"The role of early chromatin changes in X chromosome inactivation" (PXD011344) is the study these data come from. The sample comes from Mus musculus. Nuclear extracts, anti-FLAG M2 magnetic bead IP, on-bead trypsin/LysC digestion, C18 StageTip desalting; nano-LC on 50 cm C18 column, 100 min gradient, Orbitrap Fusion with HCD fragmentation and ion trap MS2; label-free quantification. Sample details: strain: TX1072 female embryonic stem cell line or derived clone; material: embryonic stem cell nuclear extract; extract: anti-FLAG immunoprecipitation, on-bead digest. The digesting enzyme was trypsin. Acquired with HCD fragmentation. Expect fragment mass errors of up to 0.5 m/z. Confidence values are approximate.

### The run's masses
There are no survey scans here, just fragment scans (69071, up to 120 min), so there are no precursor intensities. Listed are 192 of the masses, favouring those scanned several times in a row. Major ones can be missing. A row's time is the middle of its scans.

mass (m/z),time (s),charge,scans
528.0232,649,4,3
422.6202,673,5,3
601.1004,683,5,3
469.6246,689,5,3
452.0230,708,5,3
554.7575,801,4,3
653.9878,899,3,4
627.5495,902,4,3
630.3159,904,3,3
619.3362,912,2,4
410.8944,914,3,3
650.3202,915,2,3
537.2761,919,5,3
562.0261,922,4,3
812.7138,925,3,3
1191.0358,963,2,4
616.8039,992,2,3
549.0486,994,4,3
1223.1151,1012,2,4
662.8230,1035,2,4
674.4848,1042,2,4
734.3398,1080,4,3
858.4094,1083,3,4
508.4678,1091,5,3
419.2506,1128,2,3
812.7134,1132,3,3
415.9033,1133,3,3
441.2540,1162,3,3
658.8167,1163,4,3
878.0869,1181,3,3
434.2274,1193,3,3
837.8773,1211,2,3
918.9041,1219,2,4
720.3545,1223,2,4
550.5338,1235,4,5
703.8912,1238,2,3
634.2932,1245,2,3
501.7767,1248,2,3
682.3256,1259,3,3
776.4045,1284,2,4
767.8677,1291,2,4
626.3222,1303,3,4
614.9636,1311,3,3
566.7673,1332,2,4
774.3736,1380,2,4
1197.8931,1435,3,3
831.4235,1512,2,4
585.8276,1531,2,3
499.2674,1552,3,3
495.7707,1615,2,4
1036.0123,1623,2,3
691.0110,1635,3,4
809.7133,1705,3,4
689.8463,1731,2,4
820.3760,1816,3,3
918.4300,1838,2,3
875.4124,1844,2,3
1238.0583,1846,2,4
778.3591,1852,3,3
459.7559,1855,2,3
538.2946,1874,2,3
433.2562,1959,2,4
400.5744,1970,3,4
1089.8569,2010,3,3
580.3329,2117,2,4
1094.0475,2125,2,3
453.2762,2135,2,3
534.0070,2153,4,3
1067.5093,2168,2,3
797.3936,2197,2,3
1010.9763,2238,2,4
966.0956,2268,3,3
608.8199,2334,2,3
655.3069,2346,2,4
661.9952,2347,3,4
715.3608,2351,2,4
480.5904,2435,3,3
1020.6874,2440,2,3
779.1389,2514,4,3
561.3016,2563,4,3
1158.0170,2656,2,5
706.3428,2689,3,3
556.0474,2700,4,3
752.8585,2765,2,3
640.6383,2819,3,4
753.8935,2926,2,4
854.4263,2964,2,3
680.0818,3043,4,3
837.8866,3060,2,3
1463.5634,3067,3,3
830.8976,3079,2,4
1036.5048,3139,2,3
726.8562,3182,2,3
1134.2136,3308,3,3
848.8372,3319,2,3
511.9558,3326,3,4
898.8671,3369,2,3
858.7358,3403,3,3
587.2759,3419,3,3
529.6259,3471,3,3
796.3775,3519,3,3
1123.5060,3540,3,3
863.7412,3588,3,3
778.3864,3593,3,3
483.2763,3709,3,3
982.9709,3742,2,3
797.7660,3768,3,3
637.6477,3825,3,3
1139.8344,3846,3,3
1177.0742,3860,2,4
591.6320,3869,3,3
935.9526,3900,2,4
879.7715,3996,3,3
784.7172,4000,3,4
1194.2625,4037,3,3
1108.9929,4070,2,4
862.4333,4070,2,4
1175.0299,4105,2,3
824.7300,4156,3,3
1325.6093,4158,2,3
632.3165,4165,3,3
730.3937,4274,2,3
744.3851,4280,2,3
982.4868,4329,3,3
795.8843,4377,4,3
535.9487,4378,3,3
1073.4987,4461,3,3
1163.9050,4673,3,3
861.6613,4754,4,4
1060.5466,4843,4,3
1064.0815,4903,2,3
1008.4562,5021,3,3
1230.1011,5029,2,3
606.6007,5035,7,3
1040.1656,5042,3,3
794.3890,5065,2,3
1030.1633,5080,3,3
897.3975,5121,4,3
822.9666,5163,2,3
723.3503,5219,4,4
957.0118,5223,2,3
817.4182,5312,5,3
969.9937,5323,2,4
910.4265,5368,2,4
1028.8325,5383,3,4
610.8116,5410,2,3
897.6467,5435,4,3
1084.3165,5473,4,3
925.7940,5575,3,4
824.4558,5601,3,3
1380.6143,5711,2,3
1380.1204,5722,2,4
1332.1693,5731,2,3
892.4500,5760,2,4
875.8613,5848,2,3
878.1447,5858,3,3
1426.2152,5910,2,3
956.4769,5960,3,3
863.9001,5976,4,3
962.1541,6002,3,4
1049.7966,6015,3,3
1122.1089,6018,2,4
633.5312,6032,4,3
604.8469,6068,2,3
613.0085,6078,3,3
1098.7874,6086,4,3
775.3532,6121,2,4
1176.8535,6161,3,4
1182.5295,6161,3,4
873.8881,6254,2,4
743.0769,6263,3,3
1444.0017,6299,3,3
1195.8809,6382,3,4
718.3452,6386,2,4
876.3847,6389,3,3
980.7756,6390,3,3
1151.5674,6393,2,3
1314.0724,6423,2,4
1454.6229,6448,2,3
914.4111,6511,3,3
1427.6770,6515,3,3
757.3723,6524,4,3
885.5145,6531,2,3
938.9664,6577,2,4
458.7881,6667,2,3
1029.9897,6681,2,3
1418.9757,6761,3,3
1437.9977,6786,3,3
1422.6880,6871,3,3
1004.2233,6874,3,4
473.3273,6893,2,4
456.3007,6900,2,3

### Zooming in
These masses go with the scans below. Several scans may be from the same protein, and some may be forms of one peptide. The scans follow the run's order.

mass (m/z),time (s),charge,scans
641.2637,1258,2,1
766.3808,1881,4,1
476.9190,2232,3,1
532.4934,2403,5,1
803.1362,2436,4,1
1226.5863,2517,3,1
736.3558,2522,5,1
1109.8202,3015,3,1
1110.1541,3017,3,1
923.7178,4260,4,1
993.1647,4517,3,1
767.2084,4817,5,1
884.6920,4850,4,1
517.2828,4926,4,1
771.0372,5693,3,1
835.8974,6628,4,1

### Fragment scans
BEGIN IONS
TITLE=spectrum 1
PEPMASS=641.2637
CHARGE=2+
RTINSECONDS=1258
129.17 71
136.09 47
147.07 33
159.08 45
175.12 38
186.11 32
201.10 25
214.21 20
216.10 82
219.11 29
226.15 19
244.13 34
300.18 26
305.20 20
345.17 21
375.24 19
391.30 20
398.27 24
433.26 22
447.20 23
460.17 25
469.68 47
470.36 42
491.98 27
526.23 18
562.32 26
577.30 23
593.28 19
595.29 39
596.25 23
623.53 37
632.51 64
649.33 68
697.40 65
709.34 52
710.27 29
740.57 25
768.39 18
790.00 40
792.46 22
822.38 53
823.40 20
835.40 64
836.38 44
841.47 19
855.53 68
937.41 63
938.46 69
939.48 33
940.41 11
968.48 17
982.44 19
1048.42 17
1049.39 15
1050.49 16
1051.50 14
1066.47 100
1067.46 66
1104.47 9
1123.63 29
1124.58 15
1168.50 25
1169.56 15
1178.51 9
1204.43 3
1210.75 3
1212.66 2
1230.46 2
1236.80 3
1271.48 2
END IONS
Fragment matches: 1066.47 is y9, 216.10 is b2, 1067.46 is y9 isotope, 632.51 is precursor-H2O^2, 937.41 is y8, 822.38 is y7, 709.34 is y6, 469.68 is y8^2, 595.29 is y5, 175.12 is y1, 710.27 is y6 isotope, 460.17 is b4, 577.30 is y5-H2O, 345.17 is b3, 823.40 is y7 isotope, 1048.42 is y9-H2O
First choice: SQEDLNGMCER - 99%
Source protein: Junctional cadherin 5-associated protein (Jcad, Q5DTX6)

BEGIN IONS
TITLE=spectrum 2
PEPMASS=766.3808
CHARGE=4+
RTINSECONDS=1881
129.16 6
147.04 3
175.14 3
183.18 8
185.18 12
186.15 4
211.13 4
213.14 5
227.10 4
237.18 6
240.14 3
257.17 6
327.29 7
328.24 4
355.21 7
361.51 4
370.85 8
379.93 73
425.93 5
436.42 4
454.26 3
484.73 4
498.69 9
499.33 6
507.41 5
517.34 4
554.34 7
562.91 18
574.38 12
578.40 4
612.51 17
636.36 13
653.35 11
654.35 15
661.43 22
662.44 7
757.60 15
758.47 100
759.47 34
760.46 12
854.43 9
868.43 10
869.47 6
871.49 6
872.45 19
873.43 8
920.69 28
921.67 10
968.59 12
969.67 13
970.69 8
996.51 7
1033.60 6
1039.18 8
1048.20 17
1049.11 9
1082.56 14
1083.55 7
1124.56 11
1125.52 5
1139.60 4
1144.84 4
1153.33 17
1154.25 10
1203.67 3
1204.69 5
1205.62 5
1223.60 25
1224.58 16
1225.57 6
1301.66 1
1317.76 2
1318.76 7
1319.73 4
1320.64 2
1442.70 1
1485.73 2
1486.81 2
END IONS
Fragment matches: 758.47 is y8, 379.93 is y8^2, 759.47 is y8 isotope, 920.69 is y18^2, 1223.60 is b11, 661.43 is y7, 562.91 is b10^2, 1153.33 is b21^2 or y22-H2O^2, 612.51 is b11^2, 1048.20 is b19^2, 1224.58 is b11 isotope, 636.36 is b6-NH3, 968.59 is y10, 574.38 is y6, 1124.56 is b10, 653.35 is b6, 868.43 is b8, 854.43 is y9-NH3, 498.69 is b9^2, 370.85 is b7^2, 1039.18 is b19-H2O^2, 327.29 is b6^2, 662.44 is y7 isotope, 499.33 is y5-H2O, 871.49 is y9, 237.18 is b2, 869.47 is b8 isotope, 1125.52 is b10 isotope, 517.34 is y5, 436.42 is y9^2, 175.14 is y1, 1485.73 is y15, 1486.81 is y15 isotope, 1320.64 is b12
First choice: HVSSNQSQQQVPEKPETSCPLPSGSLAAR - 99%
Source protein: Junctional cadherin 5-associated protein (Jcad, Q5DTX6)

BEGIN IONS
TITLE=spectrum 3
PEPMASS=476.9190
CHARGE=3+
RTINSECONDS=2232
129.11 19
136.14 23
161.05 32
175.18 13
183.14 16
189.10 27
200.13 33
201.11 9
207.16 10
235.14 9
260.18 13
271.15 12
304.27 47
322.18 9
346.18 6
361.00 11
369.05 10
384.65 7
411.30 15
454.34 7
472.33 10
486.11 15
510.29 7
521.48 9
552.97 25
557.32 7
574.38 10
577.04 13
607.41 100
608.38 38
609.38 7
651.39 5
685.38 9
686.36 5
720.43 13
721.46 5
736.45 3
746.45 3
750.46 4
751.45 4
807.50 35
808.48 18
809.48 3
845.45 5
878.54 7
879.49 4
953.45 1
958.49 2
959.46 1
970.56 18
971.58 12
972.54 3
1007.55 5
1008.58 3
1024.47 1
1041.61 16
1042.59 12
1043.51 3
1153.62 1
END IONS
Fragment matches: 607.41 is y5, 304.27 is y5^2, 608.38 is y5 isotope, 807.50 is y7, 161.05 is a2, 189.10 is b2, 136.14 is immonium Y, 970.56 is y8, 808.48 is y7 isotope, 1041.61 is y9, 411.30 is y3, 486.11 is y8^2, 260.18 is b3, 175.18 is y1, 720.43 is y6, 1042.59 is y9 isotope, 971.58 is y8 isotope, 361.00 is y6^2, 521.48 is y9^2, 346.18 is b7-H2O^2, 721.46 is y6 isotope
First choice: GMAQAYSLPVHVR - 99%
Source protein: Junctional cadherin 5-associated protein (Jcad, Q5DTX6)

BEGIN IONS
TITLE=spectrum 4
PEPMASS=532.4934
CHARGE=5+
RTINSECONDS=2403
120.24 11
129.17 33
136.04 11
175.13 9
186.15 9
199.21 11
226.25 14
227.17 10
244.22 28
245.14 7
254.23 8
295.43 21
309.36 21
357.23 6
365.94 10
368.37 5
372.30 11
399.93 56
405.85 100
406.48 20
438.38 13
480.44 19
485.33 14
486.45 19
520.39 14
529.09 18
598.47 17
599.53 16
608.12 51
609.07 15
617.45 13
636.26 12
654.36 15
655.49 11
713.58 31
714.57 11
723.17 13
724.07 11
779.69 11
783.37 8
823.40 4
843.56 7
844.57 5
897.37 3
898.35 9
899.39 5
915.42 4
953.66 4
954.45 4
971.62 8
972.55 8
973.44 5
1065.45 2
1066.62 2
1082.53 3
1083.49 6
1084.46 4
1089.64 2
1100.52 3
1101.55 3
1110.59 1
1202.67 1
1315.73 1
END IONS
Fragment matches: 129.17 is y1-H2O, 713.58 is b13-H2O^2, 244.22 is y2, 529.09 is precursor-H2O^5, 598.47 is y5, 654.36 is b6-NH3, 226.25 is y2-H2O, 485.33 is y4, 520.39 is y13^3, 438.38 is b4-NH3 or y11-H2O^3, 723.17 is y12^2, 372.30 is y3, 779.69 is y13^2, 186.15 is b2, 898.35 is b8-NH3, 783.37 is b7-NH3, 972.55 is b9, 843.56 is y14^2, 1083.49 is b10-NH3, 368.37 is y6^2, 973.44 is b9 isotope, 899.39 is b8-NH3 isotope, 954.45 is b9-H2O, 1084.46 is b10-NH3 isotope, 915.42 is b8, 897.37 is b8-H2O, 1100.52 is b10, 1101.55 is b10 isotope, 1082.53 is b10-H2O
First choice: QGLRESEDGQIDDPRILHLIKPK at M+1 - 98%
Source protein: Junctional cadherin 5-associated protein (Jcad, Q5DTX6)

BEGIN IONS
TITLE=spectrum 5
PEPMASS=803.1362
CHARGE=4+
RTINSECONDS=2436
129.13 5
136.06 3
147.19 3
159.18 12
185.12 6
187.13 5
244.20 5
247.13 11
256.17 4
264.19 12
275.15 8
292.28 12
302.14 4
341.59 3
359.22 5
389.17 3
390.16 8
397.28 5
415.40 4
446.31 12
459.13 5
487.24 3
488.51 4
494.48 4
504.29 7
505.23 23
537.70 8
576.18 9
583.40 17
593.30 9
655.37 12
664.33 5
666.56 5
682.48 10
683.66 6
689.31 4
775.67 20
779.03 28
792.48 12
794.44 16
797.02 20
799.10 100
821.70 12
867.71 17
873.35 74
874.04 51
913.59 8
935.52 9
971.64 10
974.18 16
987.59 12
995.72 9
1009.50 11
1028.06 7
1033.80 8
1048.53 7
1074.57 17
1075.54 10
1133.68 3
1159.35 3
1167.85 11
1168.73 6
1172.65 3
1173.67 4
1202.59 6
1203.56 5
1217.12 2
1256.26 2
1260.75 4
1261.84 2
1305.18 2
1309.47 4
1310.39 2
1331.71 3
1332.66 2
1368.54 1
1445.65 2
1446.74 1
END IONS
Fragment matches: 799.10 is precursor-H2O^4, 873.35 is y25^3, 874.04 is b17-H2O^2, 779.03 is y22^3, 505.23 is b4-NH3, 1074.57 is y10, 583.40 is y5, 292.28 is b2 or y5^2, 987.59 is y9, 446.31 is y4, 264.19 is a2, 821.70 is y15^2, 1167.85 is y22^2, 1075.54 is y10 isotope, 682.48 is y6, 995.72 is b19-H2O^2, 576.18 is b5-NH3, 935.52 is y27^3, 593.30 is b5, 390.16 is b3-NH3, 275.15 is b2-NH3, 913.59 is y17^2, 504.29 is b4-H2O, 1202.59 is y11, 666.56 is y12^2, 1203.56 is y11 isotope, 359.22 is y3, 494.48 is y9^2, 415.40 is y7^2, 1309.47 is y25^2, 1260.75 is y24^2, 136.06 is immonium Y, 1331.71 is y12, 1332.66 is y12 isotope, 1217.12 is y23^2, 1305.18 is b25-H2O^2
First choice: QYDDAPSVPRGPTPSPVNEQSSAFVHSSPR - 99%
Source protein: Junctional cadherin 5-associated protein (Jcad, Q5DTX6)

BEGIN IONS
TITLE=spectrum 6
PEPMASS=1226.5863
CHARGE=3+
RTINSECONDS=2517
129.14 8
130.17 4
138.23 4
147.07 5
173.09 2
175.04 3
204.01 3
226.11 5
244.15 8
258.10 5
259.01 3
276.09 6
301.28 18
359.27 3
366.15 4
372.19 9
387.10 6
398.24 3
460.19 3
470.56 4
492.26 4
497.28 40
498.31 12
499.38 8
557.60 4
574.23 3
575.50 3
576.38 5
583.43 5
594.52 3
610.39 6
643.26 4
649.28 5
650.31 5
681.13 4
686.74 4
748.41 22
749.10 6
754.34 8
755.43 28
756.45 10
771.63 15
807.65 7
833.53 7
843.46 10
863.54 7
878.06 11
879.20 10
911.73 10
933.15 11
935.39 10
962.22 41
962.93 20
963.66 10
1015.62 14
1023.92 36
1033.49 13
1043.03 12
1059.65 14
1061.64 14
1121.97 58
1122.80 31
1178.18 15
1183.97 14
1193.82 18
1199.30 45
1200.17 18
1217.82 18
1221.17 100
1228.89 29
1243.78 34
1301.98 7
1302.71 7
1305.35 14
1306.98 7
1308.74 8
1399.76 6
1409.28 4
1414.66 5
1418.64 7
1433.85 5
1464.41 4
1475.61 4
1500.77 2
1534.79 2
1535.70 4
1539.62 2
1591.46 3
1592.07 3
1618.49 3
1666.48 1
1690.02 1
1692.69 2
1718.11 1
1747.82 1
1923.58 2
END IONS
Fragment matches: 1121.97 is b21^2, 1199.30 is y24^2, 962.22 is b27^3, 497.28 is y5, 1023.92 is b29^3 or y20-H2O^2, 1243.78 is b23^2, 748.41 is b21^3, 301.28 is y3, 1178.18 is b34^3, 1305.35 is y26^2, 1033.49 is y20^2, 498.31 is y5 isotope, 933.15 is b26^3, 843.46 is b7, 129.14 is a1 or y1-H2O, 244.15 is y2, 863.54 is y9-H2O, 807.65 is b15^2, 387.10 is b3, 610.39 is y6, 226.11 is y2-H2O, 147.07 is y1, 1409.28 is y28-H2O^2, 359.27 is a3, 1591.46 is b30^2, 1534.79 is b29^2
First choice: RTEQSQLPEPDASACNPSSSREDSSHSLALPVGPK - 99%
Source protein: Junctional cadherin 5-associated protein (Jcad, Q5DTX6)

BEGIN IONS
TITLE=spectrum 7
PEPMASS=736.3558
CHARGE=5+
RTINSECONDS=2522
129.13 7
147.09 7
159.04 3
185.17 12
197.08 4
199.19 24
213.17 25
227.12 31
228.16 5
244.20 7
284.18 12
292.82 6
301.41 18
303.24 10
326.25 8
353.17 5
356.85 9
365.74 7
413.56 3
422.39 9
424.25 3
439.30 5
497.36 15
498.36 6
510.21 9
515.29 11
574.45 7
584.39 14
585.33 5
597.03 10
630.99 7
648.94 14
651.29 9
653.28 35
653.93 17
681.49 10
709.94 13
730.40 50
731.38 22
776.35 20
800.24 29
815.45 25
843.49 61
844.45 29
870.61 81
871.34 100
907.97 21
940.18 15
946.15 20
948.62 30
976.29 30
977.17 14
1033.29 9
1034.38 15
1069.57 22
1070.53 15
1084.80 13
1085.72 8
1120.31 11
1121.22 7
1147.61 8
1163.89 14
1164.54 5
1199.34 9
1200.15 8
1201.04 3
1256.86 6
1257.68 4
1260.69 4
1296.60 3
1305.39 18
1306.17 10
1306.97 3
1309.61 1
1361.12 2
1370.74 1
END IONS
Same neutral mass as scan 6, in a different charge state and at about the same time. Recurring here: that scan's b7, y1, y2, y5, y20^2, y24^2 and y26^2.
Fragment matches: 870.61 is y26^3, 843.49 is b7, 730.40 is b6, 976.29 is y19^2, 844.45 is b7 isotope, 815.45 is a7, 1069.57 is b9, 731.38 is b6 isotope, 946.15 is y28^3, 776.35 is y23^3, 1305.39 is y26^2, 497.36 is y5, 1070.53 is b9 isotope, 1163.89 is y23^2, 1084.80 is y21^2, 284.18 is y3-NH3, 1120.31 is y22^2, 515.29 is b4, 597.03 is y12^2, 681.49 is y7, 1199.34 is y24^2, 651.29 is y19^3, 1033.29 is y20^2, 422.39 is b7^2, 147.09 is y1, 365.74 is b6^2, 244.20 is y2, 1256.86 is y25^2
First choice: RTEQSQLPEPDASACNPSSSREDSSHSLALPVGPK - 99%
Source protein: Junctional cadherin 5-associated protein (Jcad, Q5DTX6)

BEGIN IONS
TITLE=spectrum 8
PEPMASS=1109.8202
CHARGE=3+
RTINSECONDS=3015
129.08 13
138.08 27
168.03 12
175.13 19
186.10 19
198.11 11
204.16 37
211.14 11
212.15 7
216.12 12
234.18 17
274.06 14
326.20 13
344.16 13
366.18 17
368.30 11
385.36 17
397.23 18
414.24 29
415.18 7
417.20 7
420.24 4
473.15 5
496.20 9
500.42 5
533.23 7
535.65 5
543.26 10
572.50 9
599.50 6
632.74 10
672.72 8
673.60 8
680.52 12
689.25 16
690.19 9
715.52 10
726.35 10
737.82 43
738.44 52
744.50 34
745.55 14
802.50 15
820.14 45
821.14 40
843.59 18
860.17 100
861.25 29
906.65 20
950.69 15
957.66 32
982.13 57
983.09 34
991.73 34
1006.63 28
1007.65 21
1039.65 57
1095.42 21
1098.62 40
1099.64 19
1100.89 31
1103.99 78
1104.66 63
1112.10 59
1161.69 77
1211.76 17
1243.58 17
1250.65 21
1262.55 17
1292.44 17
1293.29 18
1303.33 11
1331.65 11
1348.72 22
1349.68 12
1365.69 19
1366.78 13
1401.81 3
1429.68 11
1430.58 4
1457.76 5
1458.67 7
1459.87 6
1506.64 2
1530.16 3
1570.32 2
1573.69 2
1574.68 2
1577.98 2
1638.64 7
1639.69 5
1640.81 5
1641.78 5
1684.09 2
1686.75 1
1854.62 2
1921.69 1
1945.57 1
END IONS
Fragment matches: 860.17 is b17^2, 1161.69 is b22^2, 1039.65 is b20^2, 982.13 is b19^2, 737.82 is b15^2, 744.50 is y6, 414.24 is b4, 1006.63 is y8, 1348.72 is y11-NH3 or y24-H2O^2, 1095.42 is b21-NH3^2 or b21-H2O^2, 1007.65 is y8 isotope, 1250.65 is y10, 175.13 is y1, 1365.69 is y11, 843.59 is y7, 397.23 is b4-NH3, 385.36 is y3, 1262.55 is y22-H2O^2, 1292.44 is b24^2, 802.50 is b16^2, 745.55 is y6 isotope, 1366.78 is y11 isotope, 680.52 is b14^2, 211.14 is b2-NH3, 368.30 is y3-NH3, 1331.65 is a14, 543.26 is b5, 726.35 is y6-H2O, 715.52 is b7, 572.50 is b12^2, 415.18 is b4 isotope, 535.65 is b16^3
First choice: ARADEATAGGSRSEDEDEDDEDYVPYVPLR - 99%
Source protein: Probable ATP-dependent RNA helicase DDX41 (Ddx41, Q91VN6)

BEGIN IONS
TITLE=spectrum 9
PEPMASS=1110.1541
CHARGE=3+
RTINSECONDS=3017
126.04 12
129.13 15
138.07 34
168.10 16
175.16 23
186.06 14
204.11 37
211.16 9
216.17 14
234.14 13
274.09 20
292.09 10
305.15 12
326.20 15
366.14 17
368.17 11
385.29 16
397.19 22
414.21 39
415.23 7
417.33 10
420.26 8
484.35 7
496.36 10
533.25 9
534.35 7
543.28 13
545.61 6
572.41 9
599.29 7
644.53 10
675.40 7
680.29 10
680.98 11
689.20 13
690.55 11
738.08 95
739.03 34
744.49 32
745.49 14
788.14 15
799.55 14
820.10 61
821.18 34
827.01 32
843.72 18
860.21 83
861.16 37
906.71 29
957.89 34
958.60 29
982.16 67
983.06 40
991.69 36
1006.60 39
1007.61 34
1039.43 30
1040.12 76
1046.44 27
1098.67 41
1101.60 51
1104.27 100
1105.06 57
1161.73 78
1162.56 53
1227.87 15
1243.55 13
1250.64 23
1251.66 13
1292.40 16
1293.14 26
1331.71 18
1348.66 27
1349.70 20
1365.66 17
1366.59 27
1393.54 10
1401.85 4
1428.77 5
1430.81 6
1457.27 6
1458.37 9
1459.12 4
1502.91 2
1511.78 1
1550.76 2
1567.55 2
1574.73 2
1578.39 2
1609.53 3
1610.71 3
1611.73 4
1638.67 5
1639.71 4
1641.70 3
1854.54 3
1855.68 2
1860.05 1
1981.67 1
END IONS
Fragment matches: 738.08 is b15^2, 860.21 is b17^2, 1161.73 is b22^2, 982.16 is b19^2, 414.21 is b4, 1006.60 is y8, 744.49 is y6, 1039.43 is b20^2, 1348.66 is y11-NH3 or y24-H2O^2, 1250.64 is y10, 175.16 is y1, 397.19 is b4-NH3, 843.72 is y7, 1365.66 is y11, 385.29 is y3, 1292.40 is b24^2, 745.49 is y6 isotope, 543.28 is b5, 1251.66 is y10 isotope, 368.17 is y3-NH3, 680.29 is b14^2, 1393.54 is y25^2, 572.41 is b12^2, 211.16 is b2-NH3, 415.23 is b4 isotope, 484.35 is y4, 1610.71 is y13 isotope, 1609.53 is y13
First choice: ARADEATAGGSRSEDEDEDDEDYVPYVPLR at M+1 - 55%
Source protein: Probable ATP-dependent RNA helicase DDX41 (Ddx41, Q91VN6), if the peptide is right

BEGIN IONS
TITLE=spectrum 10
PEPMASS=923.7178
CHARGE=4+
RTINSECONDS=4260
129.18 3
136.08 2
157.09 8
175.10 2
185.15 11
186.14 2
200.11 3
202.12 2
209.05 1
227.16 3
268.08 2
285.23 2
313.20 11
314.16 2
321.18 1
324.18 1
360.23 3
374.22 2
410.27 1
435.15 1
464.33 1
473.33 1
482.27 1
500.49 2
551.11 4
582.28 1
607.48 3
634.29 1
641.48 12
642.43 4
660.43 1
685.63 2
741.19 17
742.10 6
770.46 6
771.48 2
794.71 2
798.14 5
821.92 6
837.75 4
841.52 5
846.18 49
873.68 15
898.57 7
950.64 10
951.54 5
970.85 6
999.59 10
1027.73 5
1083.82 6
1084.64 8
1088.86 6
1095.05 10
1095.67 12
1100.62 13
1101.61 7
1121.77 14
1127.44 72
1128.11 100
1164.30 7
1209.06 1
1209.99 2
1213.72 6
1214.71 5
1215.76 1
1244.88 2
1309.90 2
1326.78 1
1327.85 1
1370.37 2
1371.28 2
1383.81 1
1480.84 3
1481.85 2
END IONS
Fragment matches: 1127.44 is y30^3, 741.19 is y14^2, 1100.62 is y10, 641.48 is y6, 313.20 is b3, 185.15 is b2, 1095.05 is y29^3, 999.59 is y9, 898.57 is y8, 1101.61 is y10 isotope, 770.46 is y7, 1213.72 is y11, 798.14 is y15^2, 1214.71 is y11 isotope, 642.43 is y6 isotope, 360.23 is y3, 1480.84 is y14, 607.48 is y11^2, 175.10 is y1, 136.08 is immonium Y, 771.48 is y7 isotope, 1481.85 is y14 isotope, 500.49 is y9^2, 410.27 is b4
First choice: LAQPPEFYEEAKLDDTSYNPGLLTTQEPAIGKR - 99%
Source protein: Junctional cadherin 5-associated protein (Jcad, Q5DTX6)

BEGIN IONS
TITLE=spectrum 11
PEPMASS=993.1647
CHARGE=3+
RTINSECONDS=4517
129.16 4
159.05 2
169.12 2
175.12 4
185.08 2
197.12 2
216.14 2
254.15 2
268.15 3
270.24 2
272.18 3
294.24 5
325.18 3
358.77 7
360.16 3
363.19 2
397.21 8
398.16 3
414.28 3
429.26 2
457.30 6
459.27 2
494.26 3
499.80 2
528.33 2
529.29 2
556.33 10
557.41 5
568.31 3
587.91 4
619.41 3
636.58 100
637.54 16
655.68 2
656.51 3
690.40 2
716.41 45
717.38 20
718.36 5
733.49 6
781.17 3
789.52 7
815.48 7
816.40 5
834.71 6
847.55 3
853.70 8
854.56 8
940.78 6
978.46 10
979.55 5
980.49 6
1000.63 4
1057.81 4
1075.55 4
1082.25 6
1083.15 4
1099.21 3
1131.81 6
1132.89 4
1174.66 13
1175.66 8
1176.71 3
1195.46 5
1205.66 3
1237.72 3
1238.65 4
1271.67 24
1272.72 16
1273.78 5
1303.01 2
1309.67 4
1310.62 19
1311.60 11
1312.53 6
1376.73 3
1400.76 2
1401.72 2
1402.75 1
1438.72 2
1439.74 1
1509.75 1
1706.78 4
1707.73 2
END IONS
Fragment matches: 636.58 is y11^2, 716.41 is y6, 1271.67 is y11, 717.38 is y6 isotope, 1310.62 is b12, 1272.72 is y11 isotope, 1174.66 is y10, 1311.60 is b12 isotope, 978.46 is y8, 1175.66 is y10 isotope, 853.70 is b16^2, 815.48 is y7, 358.77 is y6^2, 789.52 is b15^2, 1131.81 is b21^2, 1082.25 is b20^2, 834.71 is y15^2, 1195.46 is b11, 979.55 is y8 isotope, 816.40 is y7 isotope, 587.91 is y10^2, 1000.63 is b19^2, 1706.78 is b16, 175.12 is y1, 619.41 is y5, 1099.21 is y20^2, 216.14 is b2, 1707.73 is b16 isotope, 1401.72 is y12 isotope, 1400.76 is y12
First choice: SKDPSHELGMLDPGLEPPVYVPPPSYR - 99%
Source protein: Junctional cadherin 5-associated protein (Jcad, Q5DTX6)

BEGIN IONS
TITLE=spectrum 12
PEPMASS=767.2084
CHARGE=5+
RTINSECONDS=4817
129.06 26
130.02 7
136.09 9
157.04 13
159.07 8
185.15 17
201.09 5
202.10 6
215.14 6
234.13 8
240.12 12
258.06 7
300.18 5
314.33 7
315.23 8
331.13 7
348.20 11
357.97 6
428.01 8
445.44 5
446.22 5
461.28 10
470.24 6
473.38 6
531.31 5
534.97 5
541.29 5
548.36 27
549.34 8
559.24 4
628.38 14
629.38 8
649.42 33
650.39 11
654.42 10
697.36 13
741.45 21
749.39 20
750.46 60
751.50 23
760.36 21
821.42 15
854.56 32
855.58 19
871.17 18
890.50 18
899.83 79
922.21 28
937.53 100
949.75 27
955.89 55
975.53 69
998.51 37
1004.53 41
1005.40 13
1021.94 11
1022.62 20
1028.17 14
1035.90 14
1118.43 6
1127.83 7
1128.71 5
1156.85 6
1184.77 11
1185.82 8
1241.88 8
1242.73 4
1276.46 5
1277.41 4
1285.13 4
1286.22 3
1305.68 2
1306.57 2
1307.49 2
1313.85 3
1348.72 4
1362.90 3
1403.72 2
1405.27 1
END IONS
Fragment matches: 937.53 is b25^3, 899.83 is b24^3, 975.53 is y18^2, 750.46 is y7, 955.89 is y26^3, 1004.53 is b27^3 or y10-H2O, 998.51 is b18^2, 649.42 is y6, 854.56 is b8, 922.21 is y25^3, 548.36 is y5, 129.06 is y1-H2O, 751.50 is y7 isotope, 741.45 is b7, 1022.62 is y10, 855.58 is b8 isotope, 890.50 is y9-H2O, 185.15 is b2, 821.42 is y8, 628.38 is b17^3, 1028.17 is b28^3, 650.39 is y6 isotope, 348.20 is y3, 461.28 is y4, 549.34 is y5 isotope, 428.01 is b8^2, 1241.88 is b22^2, 234.13 is y2, 314.33 is b3, 331.13 is y3-NH3, 531.31 is y5-NH3, 534.97 is b10^2, 1348.72 is b24^2
First choice: ALEKGLEILTDMSRPVQLSDRETLLNSATTSLNSK at M+1 - 85%
Source protein: T-complex protein 1 subunit delta (Cct4, P80315)

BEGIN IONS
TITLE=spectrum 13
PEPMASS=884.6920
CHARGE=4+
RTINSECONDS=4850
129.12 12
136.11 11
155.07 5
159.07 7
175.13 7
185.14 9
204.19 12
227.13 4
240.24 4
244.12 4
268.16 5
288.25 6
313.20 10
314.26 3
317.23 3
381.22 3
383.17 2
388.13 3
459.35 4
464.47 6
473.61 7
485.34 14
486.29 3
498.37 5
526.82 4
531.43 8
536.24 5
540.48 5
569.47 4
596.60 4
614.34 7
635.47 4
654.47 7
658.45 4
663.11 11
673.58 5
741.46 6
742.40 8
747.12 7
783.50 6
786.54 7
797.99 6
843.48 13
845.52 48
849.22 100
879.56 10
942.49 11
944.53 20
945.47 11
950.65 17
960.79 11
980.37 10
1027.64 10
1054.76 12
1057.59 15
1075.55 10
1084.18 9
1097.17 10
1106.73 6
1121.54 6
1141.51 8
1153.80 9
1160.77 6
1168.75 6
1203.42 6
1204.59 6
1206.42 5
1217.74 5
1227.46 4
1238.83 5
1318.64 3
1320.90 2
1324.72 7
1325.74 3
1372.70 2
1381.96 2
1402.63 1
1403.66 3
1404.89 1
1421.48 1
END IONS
Against scan 10, this peptide measures about 156.10 Da lighter. The peaks in common include scan 10's b2 and b3. Moved by the same mass: scan 10's y3 to 204.19 (y2 here), y6 to 485.34 (y5 here), y7 to 614.34 (y6 here), y8 to 742.40 (y7 here), y9 to 843.48 (y8 here).
Fragment matches: 944.53 is y9, 1057.59 is y10, 485.34 is y5, 843.48 is y8, 204.19 is y2, 129.12 is y1-H2O, 663.11 is y13^2, 945.47 is y9 isotope, 136.11 is immonium Y, 313.20 is b3, 1075.55 is b9, 185.14 is b2, 742.40 is y7, 614.34 is y6, 1324.72 is y13, 783.50 is b7, 1204.59 is b10, 1106.73 is b19^2, 317.23 is y3, 486.29 is y5 isotope, 1403.66 is b12, 1325.74 is y13 isotope
First choice: LAQPPEFYEEAKLDDTSYNPGLLTTQEPAIGK - 99%
Source protein: Junctional cadherin 5-associated protein (Jcad, Q5DTX6)

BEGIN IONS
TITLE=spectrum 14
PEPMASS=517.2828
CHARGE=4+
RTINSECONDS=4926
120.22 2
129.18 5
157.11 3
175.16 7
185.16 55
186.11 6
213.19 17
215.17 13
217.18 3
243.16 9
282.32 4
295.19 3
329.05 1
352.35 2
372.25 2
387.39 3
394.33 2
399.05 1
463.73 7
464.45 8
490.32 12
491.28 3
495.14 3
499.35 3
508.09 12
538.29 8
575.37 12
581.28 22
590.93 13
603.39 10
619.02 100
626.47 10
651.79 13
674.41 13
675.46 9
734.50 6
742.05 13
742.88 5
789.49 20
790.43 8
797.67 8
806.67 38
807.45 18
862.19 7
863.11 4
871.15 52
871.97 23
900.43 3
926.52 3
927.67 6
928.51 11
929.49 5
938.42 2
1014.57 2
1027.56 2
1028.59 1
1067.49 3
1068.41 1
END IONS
Fragment matches: 619.02 is y16^3, 185.16 is a2, 871.15 is y15^2, 806.67 is y14^2, 581.28 is y15^3, 789.49 is y7, 213.19 is b2, 674.41 is y6, 742.05 is y13^2, 651.79 is y17^3, 490.32 is y4, 603.39 is y5, 538.29 is y14^3, 790.43 is y7 isotope, 463.73 is y8^2, 175.16 is y1, 927.67 is y16^2, 926.52 is y8, 491.28 is y4 isotope, 387.39 is y3, 157.11 is y1-H2O, 1027.56 is b9, 1028.59 is b9 isotope
First choice: LVIEEAERSIHDALCVIR - 99%
Source protein: T-complex protein 1 subunit delta (Cct4, P80315)

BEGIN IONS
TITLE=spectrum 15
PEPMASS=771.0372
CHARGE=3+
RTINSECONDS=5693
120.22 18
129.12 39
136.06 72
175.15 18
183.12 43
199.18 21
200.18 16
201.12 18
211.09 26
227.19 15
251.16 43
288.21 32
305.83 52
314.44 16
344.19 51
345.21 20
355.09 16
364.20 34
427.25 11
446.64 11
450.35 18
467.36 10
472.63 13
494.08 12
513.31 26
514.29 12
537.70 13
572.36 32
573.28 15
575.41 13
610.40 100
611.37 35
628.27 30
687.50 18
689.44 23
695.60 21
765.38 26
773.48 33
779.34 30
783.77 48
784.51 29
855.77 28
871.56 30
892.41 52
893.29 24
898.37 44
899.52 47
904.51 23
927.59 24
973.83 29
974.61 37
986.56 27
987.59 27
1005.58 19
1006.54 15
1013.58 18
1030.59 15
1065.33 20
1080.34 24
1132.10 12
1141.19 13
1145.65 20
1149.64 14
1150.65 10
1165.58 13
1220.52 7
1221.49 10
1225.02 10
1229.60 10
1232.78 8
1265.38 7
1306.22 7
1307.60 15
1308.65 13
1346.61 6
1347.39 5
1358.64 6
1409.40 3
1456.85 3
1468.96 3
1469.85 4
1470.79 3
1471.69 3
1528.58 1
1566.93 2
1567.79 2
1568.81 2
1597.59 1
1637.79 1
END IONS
Fragment matches: 344.19 is y6^2, 898.37 is y18^2, 183.12 is b2-H2O, 974.61 is b20-H2O^2, 927.59 is y8, 1145.65 is y10, 687.50 is y6, 175.15 is y1, 201.12 is b2, 1030.59 is y9, 1165.58 is b13
First choice: LSVQSPAPAGIGSDCHCNVEAVR at M+1 - 95%
Source protein: ATR-interacting protein (Atrip, Q8BMG1)

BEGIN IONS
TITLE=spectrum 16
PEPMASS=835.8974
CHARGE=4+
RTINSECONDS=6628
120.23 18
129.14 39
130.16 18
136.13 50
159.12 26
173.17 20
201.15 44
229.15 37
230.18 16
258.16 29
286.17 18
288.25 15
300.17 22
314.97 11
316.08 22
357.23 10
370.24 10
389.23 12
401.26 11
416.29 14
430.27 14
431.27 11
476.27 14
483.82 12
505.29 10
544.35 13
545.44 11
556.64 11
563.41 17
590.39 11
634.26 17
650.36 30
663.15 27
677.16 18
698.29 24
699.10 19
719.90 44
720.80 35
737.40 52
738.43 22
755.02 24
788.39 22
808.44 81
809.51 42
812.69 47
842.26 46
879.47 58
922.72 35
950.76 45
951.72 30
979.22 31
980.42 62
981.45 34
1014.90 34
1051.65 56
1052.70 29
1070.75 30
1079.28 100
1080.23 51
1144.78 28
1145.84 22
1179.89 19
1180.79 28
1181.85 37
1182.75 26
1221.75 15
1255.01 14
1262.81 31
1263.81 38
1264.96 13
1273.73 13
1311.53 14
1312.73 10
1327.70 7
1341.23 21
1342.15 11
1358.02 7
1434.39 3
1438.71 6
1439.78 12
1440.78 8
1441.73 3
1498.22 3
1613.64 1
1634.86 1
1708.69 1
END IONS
Fragment matches: no ion series assigned
First choice: no peptide assigned

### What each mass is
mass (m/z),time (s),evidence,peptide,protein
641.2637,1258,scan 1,SQEDLNGMCER,Jcad
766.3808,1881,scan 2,HVSSNQSQQQVPEKPETSCPLPSGSLAAR,Jcad
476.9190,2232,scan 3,GMAQAYSLPVHVR,Jcad
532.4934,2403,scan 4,QGLRESEDGQIDDPRILHLIKPK at M+1,Jcad
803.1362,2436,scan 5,QYDDAPSVPRGPTPSPVNEQSSAFVHSSPR,Jcad
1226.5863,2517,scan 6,RTEQSQLPEPDASACNPSSSREDSSHSLALPVGPK,Jcad
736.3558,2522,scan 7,RTEQSQLPEPDASACNPSSSREDSSHSLALPVGPK,Jcad
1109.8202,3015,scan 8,ARADEATAGGSRSEDEDEDDEDYVPYVPLR,Ddx41
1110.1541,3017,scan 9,ARADEATAGGSRSEDEDEDDEDYVPYVPLR at M+1 (uncertain),"Ddx41, if the peptide is right"
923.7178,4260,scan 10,LAQPPEFYEEAKLDDTSYNPGLLTTQEPAIGKR,Jcad
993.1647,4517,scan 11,SKDPSHELGMLDPGLEPPVYVPPPSYR,Jcad
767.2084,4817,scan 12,ALEKGLEILTDMSRPVQLSDRETLLNSATTSLNSK at M+1,Cct4
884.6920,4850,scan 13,LAQPPEFYEEAKLDDTSYNPGLLTTQEPAIGK,Jcad
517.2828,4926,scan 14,LVIEEAERSIHDALCVIR,Cct4
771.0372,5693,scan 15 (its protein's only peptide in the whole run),LSVQSPAPAGIGSDCHCNVEAVR at M+1,Atrip (rests on one peptide)
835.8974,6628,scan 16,no label,-

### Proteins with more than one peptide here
- Scans 1, 2, 3, 4, 5, 6, 7, 10, 11 and 13: 9 peptides of Junctional cadherin 5-associated protein (Jcad, Q5DTX6). These scans cover residues 137-149, 324-350, 368-396, 439-501, 650-672, 941-951 and 1087-1121 of its 1320 residues.
- Scans 12 and 14: 2 peptides of T-complex protein 1 subunit delta (Cct4, P80315). These scans cover residues 140-174 and 396-413 of its 539 residues.